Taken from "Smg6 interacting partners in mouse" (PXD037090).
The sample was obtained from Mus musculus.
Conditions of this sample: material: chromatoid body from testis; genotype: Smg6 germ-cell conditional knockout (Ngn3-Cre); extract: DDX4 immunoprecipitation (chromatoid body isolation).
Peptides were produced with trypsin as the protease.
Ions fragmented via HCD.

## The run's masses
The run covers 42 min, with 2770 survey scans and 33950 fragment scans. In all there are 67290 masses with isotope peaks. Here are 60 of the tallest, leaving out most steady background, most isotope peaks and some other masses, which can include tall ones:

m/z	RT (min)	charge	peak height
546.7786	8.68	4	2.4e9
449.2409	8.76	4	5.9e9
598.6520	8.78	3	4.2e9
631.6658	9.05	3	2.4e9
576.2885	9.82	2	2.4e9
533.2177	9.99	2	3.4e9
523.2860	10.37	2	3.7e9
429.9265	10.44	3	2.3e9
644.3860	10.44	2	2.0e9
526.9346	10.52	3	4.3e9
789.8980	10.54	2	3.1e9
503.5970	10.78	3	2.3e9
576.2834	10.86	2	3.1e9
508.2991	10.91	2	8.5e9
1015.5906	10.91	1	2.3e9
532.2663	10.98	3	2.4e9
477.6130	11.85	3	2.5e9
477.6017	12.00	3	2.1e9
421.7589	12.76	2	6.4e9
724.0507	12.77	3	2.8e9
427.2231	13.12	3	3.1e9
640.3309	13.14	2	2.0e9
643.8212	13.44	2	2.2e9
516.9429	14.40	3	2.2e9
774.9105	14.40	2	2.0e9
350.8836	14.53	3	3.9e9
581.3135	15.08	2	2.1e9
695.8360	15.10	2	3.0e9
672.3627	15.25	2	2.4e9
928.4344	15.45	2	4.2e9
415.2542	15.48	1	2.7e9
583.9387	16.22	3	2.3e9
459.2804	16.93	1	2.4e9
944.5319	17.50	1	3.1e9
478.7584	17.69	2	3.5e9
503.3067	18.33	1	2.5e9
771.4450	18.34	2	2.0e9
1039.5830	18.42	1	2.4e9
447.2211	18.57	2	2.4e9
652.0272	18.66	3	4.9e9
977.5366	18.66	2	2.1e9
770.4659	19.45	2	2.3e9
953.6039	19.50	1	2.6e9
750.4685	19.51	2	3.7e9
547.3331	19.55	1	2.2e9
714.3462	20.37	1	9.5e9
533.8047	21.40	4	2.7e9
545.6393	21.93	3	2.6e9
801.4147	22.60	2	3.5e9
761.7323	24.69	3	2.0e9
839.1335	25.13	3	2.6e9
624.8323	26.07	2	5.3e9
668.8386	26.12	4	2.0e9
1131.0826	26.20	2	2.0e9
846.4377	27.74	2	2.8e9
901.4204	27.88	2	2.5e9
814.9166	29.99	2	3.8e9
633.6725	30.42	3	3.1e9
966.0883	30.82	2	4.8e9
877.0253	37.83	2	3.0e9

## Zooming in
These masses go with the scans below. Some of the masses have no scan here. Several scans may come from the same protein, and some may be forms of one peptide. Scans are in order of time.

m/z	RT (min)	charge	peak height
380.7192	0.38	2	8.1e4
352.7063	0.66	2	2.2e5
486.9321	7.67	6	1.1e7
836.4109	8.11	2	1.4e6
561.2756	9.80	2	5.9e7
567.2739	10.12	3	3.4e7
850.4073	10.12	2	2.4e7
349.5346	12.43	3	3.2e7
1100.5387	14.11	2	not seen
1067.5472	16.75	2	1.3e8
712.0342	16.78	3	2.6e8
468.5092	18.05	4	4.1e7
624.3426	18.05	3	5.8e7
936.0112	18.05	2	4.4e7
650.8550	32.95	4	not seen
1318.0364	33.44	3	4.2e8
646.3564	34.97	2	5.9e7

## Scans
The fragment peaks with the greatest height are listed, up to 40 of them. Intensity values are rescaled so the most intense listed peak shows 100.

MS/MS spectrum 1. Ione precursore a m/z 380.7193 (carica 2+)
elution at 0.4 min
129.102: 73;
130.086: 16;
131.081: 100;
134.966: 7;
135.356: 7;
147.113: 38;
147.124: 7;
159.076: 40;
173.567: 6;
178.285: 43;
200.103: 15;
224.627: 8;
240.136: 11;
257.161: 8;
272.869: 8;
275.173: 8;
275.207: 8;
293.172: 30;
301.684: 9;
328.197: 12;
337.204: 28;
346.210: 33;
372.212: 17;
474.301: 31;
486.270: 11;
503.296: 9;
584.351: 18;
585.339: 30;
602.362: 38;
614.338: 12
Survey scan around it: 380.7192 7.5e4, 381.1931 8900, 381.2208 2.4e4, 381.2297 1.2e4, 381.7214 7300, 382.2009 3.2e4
What each peak is:
- 147.113: y1 +K
- 275.173: y2 +Q
- 346.210: y3 +A
- 474.301: y4 +K
- 602.362: y5 +Q
- 301.684: y5(2+)
- 337.204: y6(2+) +A
- 159.076: b2 +SA
- 486.270: b5 +QKA
- 129.102: y1-18
- 130.086: y1-17
- 257.161: y2-18
- 328.197: y3-18
- 585.339: y5-17
- 293.172: y5-17(2+)
- 131.081: a2
- 372.212: precursor-17(2+)
- 200.103: int(AQ)
Potential peptides:
- SAQKAQK, 99%
From: Elongation factor 1-alpha 1 (Eef1a1, P10126) (or a close relative)

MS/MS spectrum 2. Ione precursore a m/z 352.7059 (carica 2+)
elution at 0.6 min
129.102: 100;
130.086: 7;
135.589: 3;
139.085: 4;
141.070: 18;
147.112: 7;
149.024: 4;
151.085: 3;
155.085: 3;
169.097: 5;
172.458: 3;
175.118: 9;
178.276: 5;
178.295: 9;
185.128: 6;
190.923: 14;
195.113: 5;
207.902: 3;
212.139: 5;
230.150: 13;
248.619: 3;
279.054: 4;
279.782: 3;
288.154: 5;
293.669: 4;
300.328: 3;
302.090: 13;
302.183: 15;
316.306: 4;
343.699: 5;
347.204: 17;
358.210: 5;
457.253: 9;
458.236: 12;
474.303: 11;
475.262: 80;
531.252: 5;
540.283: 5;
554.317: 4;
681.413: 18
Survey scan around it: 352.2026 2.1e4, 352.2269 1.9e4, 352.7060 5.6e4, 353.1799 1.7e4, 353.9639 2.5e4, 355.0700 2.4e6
What each peak is:
- 175.118: y1 +R
- 475.262: y5
- 230.150: b2 +KT
- 457.253: y5-18
- 458.236: y5-17
- 212.139: b2-18
- 343.699: precursor-18(2+)
Potential peptides:
- KTATAGR, 65%
- something unlisted, 35%
From: SLIT-ROBO Rho GTPase-activating protein 2 (Srgap2, Q91Z67), if the peptide is right

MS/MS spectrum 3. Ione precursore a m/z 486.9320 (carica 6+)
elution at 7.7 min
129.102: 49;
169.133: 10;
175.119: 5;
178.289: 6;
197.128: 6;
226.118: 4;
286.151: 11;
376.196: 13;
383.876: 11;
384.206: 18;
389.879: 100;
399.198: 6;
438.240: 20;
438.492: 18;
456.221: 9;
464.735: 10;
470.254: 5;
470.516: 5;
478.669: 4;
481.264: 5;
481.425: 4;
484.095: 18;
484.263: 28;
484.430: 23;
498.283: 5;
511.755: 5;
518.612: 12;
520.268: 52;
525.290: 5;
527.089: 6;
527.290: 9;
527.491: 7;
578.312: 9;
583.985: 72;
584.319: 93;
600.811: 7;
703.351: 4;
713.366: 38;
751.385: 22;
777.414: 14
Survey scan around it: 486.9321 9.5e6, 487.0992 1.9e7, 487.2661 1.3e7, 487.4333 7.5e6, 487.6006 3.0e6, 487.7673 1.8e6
What each peak is:
- 175.119: y1 +R
- 525.290: y4 +NHV
- 751.385: y6 +PE
- 376.196: y6(2+)
- 600.811: y10(2+)
- 713.366: y12(2+) +PQ
- 777.414: y13(2+) +K
- 518.612: y13(3+)
- 583.985: y15(3+) +PV
- 286.151: b2 +RE
- 399.198: b6(2+)
- 456.221: b7(2+) +N
- 520.268: b8(2+) +K
- 584.319: b9(2+) +K
- 389.879: b9(3+)
- 511.755: b8-17(2+)
- 484.095: precursor-17(6+)
- 169.133: int(PV-28)
- 197.128: int(PV)
- 226.118: int(PQ)
- 484.263: precursor-17(6+) M+1
- 484.430: precursor-17(6+) M+2
Potential peptides:
- REERPENKKPVKPQSSFKPENHVR, 90%
From: Protein PRRC2C (Prrc2c, Q3TLH4)

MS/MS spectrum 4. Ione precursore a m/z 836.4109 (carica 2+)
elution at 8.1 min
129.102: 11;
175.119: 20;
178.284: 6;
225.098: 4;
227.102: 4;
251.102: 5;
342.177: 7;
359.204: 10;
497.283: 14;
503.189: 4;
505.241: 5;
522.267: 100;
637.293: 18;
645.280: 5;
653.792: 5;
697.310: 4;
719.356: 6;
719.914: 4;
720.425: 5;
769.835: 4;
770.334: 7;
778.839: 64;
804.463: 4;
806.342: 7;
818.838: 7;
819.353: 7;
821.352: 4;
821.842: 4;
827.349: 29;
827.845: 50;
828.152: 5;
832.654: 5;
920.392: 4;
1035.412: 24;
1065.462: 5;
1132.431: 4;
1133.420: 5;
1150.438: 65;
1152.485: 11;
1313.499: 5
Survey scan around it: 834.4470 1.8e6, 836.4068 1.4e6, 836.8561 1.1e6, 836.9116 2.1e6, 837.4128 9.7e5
What each peak is:
- 175.119: y1 +R
- 497.283: y4 +PQP
- 719.356: y13(2+)
Potential peptides:
- YAPEKQAQGSDPQPR, 60%
- something unlisted, 40%
From: Sphingomyelin phosphodiesterase 4 (Smpd4, Q6ZPR5), if the peptide is right

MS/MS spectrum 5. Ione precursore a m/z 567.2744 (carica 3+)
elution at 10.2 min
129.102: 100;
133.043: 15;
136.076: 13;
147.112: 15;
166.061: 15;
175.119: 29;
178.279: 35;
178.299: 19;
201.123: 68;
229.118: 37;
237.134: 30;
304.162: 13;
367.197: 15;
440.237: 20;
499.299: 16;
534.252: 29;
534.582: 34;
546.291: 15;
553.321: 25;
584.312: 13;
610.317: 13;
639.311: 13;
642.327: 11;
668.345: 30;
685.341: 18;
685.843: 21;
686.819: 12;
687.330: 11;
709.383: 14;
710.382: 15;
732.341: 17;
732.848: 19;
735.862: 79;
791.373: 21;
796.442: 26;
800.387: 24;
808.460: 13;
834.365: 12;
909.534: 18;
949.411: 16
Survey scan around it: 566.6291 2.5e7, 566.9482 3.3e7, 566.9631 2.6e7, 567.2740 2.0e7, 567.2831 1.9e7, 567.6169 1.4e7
What each peak is:
- 175.119: y1 +R
- 304.162: y2 +E
- 546.291: y4 +LE
- 834.365: y6 +C(cam)Q
- 949.411: y7 +D
- 639.311: y10(2+) +SKL
- 732.341: y12(2+) +DA
- 534.252: y13(3+) +H
- 237.134: b2 +VH
- 367.197: b7-18(2+)
- 133.043: imm C(cam)
- 534.582: y13(3+) M+1
- 732.848: y12(2+) M+1
Potential peptides:
- VHDASKLDC(cam)QLEER, 99%
From: T-complex protein 11 (Tcp11, Q01755)

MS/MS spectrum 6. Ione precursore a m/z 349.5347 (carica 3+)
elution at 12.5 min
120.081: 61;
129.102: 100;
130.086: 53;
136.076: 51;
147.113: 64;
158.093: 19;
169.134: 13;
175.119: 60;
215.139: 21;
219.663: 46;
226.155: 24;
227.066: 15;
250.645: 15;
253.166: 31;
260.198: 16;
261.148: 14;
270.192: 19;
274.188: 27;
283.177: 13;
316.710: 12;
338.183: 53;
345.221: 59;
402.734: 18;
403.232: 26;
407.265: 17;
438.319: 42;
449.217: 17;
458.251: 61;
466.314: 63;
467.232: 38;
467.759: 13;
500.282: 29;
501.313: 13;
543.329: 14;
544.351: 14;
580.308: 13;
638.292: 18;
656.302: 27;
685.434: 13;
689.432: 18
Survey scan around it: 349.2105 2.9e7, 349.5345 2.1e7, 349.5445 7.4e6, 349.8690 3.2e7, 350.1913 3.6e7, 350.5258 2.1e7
What each peak is:
- 147.113: y1 +K
- 260.198: y2 +L
- 407.265: y3 +F
- 316.710: y5(2+) +PK
- 689.432: y6 +G
- 345.221: y6(2+)
- 402.734: y7(2+) +D
- 129.102: y1-18
- 130.086: y1-17
- 458.251: y8-18(2+)
- 215.139: a2
- 283.177: int(GPK)
- 120.081: imm F
Potential peptides:
- LEDGPKFLK, 99%
From: Elongation factor 1-alpha 1 (Eef1a1, P10126)

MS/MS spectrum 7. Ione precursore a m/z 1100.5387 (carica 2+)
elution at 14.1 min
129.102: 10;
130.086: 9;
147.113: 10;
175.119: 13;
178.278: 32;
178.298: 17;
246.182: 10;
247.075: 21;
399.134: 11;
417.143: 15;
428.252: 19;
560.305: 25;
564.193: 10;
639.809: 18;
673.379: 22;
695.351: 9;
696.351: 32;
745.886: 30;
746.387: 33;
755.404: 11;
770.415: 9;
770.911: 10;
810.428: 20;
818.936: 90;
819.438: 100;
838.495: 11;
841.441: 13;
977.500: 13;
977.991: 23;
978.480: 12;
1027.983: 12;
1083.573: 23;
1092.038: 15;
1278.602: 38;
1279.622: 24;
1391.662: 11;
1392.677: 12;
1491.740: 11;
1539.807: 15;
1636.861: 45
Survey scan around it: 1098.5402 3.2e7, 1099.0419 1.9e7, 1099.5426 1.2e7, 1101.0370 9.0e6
What each peak is:
- 147.113: y1 +K
- 246.182: y2 +V
- 1539.807: y12
- 770.415: y12(2+)
- 1636.861: y13 +P
- 818.936: y13(2+)
- 977.500: y16(2+) +STE
- 247.075: b2 +MD
- 564.193: b5 +STE
- 129.102: y1-18
- 130.086: y1-17
- 810.428: y13-17(2+)
- 417.143: b4-18
- 1092.038: precursor-17(2+)
- 770.911: y12(2+) M+1
- 819.438: y13(2+) M+1
Potential peptides:
- MDSTEPPYSQKRYEEIVK, 90%
From: Elongation factor 1-alpha 1 (Eef1a1, P10126)

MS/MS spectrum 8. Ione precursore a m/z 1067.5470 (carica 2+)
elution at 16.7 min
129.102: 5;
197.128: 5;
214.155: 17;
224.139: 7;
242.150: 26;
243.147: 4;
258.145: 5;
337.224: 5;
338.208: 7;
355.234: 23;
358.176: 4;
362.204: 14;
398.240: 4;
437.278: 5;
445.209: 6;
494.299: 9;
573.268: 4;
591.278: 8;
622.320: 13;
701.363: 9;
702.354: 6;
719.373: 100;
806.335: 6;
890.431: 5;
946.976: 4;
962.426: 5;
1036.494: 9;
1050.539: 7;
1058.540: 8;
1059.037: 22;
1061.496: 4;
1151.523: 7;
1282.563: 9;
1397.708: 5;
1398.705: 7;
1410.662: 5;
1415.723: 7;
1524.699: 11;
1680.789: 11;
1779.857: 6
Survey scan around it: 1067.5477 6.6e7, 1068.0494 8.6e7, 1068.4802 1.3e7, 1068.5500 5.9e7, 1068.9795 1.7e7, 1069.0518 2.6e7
What each peak is:
- 362.204: y3 +SQK
- 622.320: y5 +PY
- 719.373: y6 +P
- 1036.494: y9 +STE
- 1151.523: y10 +D
- 1282.563: y11 +M
- 1410.662: y12 +K
- 1524.699: y13 +N
- 1680.789: y15 +GV
- 1779.857: y16 +V
- 890.431: y16(2+)
- 946.976: y17(2+) +I
- 242.150: b2 +QL
- 355.234: b3 +I
- 1415.723: b13
- 129.102: y1-18
- 258.145: y2-17
- 701.363: y6-18
- 224.139: b2-18
- 337.224: b3-18
- 338.208: b3-17
- 437.278: b4-17
- 494.299: b5-17
- 1397.708: b13-18
- 1398.705: b13-17
- 214.155: a2
- 1058.540: precursor-18(2+)
- 1059.037: precursor-17(2+)
- 243.147: int(NK)
- 358.176: int(PPY)
- 445.209: int(PPYS)
- 573.268: int(PPYSQ)
Potential peptides:
- QLIVGVNKMDSTEPPYSQK, 99%
From: Elongation factor 1-alpha 1 (Eef1a1, P10126)

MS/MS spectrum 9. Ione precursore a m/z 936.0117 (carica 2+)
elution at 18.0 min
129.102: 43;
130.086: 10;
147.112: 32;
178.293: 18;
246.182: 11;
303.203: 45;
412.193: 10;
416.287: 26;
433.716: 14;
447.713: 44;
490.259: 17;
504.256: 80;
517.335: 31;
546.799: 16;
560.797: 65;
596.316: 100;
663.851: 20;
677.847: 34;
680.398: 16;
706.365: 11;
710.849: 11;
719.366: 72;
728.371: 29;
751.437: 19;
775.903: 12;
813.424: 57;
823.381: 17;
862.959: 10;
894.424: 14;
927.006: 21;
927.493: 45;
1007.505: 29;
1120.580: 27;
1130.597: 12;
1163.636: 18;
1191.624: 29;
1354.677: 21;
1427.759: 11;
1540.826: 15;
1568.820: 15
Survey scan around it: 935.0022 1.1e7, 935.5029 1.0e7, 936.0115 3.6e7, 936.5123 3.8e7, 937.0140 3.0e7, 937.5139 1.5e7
What each peak is:
- 147.112: y1 +K
- 246.182: y2 +V
- 303.203: y3 +G
- 416.287: y4 +L
- 517.335: y5 +T
- 680.398: y6 +Y
- 751.437: y7 +A
- 823.381: b7
- 894.424: b8 +A
- 447.713: b8(2+)
- 1007.505: b9 +L
- 504.256: b9(2+)
- 1120.580: b10 +L
- 560.797: b10(2+)
- 1191.624: b11 +A
- 596.316: b11(2+)
- 1354.677: b12 +Y
- 677.847: b12(2+)
- 728.371: b13(2+) +T
- 1568.820: b14 +L
- 813.424: b15(2+) +G
- 862.959: b16(2+) +V
- 129.102: y1-18
- 130.086: y1-17
- 719.366: b13-18(2+)
- 775.903: b14-18(2+)
- 1163.636: a11
- 1540.826: a14
- 927.006: precursor-18(2+)
- 927.493: precursor-17(2+)
Potential peptides:
- NGQTREHALLAYTLGVK, 99%
From: Elongation factor 1-alpha 1 (Eef1a1, P10126) (or a close relative)

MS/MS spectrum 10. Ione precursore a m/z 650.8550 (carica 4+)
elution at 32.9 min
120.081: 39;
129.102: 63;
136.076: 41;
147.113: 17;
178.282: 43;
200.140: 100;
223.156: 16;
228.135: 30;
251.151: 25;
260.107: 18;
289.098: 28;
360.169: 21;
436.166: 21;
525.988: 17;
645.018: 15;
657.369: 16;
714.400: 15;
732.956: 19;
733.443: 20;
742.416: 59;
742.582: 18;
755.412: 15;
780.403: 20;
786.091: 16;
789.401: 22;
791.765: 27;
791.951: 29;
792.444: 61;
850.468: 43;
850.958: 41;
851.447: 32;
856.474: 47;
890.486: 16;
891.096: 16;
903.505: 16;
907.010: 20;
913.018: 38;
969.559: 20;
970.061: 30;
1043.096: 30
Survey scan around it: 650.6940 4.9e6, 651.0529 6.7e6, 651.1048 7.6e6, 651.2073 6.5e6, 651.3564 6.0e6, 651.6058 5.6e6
What each peak is:
- 360.169: y3 +HGF
- 657.369: y11(2+)
- 742.416: y13(2+) +GI
- 791.951: y14(2+) +V
- 856.474: y15(2+) +E
- 913.018: y16(2+) +L
- 969.559: y17(2+) +L
- 1043.096: y18(2+) +F
- 791.765: y20(3+) +C(cam)Q
- 228.135: b2 +NI
- 200.140: a2
- 436.166: int(C(cam)QF)
- 120.081: imm F
- 970.061: y17(2+) M+1
Potential peptides:
- NIC(cam)QFLLEVGIVKEEQLKVHGF, 90%
From: Eukaryotic translation initiation factor 1b (Eif1b, Q9CXU9)

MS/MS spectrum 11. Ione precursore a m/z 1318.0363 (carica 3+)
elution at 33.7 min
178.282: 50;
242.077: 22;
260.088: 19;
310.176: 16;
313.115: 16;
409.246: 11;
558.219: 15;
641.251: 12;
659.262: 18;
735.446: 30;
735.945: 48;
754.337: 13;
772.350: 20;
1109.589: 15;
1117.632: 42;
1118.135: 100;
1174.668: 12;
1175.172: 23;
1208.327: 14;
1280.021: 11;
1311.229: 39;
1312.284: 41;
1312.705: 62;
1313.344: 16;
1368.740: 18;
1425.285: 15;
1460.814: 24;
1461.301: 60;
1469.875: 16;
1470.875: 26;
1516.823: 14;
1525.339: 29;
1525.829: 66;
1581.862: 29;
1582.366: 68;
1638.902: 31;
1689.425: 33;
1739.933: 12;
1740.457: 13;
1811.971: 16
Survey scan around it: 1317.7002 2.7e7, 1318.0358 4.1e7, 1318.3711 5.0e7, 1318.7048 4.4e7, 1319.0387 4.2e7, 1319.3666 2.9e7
What each peak is:
- 310.176: y2 +YK
- 409.246: y3 +V
- 1470.875: y12
- 735.945: y12(2+)
- 1118.135: y19(2+)
- 1174.668: y20(2+) +L
- 1311.229: y22(2+) +C(cam)I
- 1368.740: y23(2+) +D
- 1425.285: y24(2+) +L
- 1460.814: y25(2+) +A
- 1525.339: y26(2+) +E
- 1581.862: y27(2+) +L
- 260.088: b3 +DGS
- 1516.823: y26-17(2+)
- 242.077: b3-18
- 313.115: b4-18
- 558.219: b7-18
- 659.262: b8-18
- 772.350: b9-18
- 1175.172: y20(2+) M+1
- 1525.829: y26(2+) M+1
- 1582.366: y27(2+) M+1
Potential peptides:
- DGSASGTTLLEALDC(cam)ILPPTRPTDKPLRLPLQ(deam)DVYK, 20%
- DGSASGTTLLEALDC(cam)ILPPTR(cit)PTDKPLRLPLQDVYK, 15%
- something unlisted, 65%
From: Elongation factor 1-alpha 1 (Eef1a1, P10126), if the peptide is right

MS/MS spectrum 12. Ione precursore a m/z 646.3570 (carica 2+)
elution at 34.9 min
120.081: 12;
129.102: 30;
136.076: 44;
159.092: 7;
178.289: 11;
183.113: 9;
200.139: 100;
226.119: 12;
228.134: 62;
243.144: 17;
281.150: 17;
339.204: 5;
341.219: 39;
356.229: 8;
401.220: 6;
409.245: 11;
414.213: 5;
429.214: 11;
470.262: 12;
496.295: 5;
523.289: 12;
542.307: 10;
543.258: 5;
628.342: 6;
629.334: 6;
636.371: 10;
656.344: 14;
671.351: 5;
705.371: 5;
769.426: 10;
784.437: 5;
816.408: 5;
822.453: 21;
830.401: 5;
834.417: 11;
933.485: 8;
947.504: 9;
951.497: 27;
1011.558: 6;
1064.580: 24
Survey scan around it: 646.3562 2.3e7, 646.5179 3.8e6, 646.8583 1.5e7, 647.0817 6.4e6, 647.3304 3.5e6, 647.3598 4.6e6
What each peak is:
- 281.150: y2 +YV
- 409.245: y3 +K
- 523.289: y4 +N
- 636.371: y5 +L
- 822.453: y6 +W
- 951.497: y7 +E
- 1064.580: y8 +I
- 228.134: b2 +NL
- 341.219: b3 +I
- 470.262: b4 +E
- 656.344: b5 +W
- 769.426: b6 +L
- 1011.558: b8 +NK
- 933.485: y7-18
- 200.139: a2
- 243.144: int(NK)
- 356.229: int(LNK)
- 414.213: int(WLN)
- 429.214: int(IEW)
- 542.307: int(WLNK)
- 543.258: int(EWLN)
- 136.076: imm Y
- 159.092: imm W
Potential peptides:
- NLIEWLNKYV, 99%
From: Carboxymethylenebutenolidase homolog (Cmbl, Q8R1G2)

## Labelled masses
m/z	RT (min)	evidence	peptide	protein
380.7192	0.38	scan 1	SAQKAQK	Eef1a1 (or a close relative)
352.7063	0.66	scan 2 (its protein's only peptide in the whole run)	KTATAGR (uncertain)	Srgap2, if the peptide is right (rests on one peptide)
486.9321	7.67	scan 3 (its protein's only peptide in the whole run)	REERPENKKPVKPQSSFKPENHVR	Prrc2c (rests on one peptide)
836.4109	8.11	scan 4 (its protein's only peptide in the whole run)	YAPEKQAQGSDPQPR (uncertain)	Smpd4, if the peptide is right (rests on one peptide)
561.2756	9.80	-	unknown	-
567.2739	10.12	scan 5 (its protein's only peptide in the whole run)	VHDASKLDC(cam)QLEER	Tcp11 (rests on one peptide)
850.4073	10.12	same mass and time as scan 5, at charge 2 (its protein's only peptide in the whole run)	VHDASKLDC(cam)QLEER	Tcp11 (rests on one peptide)
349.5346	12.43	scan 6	LEDGPKFLK	Eef1a1
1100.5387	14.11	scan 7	MDSTEPPYSQKRYEEIVK	Eef1a1
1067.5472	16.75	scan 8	QLIVGVNKMDSTEPPYSQK	Eef1a1
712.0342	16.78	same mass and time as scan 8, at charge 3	QLIVGVNKMDSTEPPYSQK	Eef1a1
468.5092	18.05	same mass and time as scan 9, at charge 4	NGQTREHALLAYTLGVK	Eef1a1 (or a close relative)
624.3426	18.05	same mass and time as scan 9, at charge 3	NGQTREHALLAYTLGVK	Eef1a1 (or a close relative)
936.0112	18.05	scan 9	NGQTREHALLAYTLGVK	Eef1a1 (or a close relative)
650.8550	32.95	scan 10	NIC(cam)QFLLEVGIVKEEQLKVHGF	Eif1b
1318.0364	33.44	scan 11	DGSASGTTLLEALDC(cam)ILPPTRPTDKPLRLPLQ(deam)DVYK (only a guess)	Eef1a1, if the peptide is right
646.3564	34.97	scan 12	NLIEWLNKYV	Cmbl

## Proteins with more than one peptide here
- Scans 1, 6, 7, 8 and 9: 5 peptides of Elongation factor 1-alpha 1 (Eef1a1, P10126). These scans cover residues 130-172, 387-395 and 454-460 of its 462 residues. 2 of the peptides could also come from a close relative. Scan 11 may belong here too.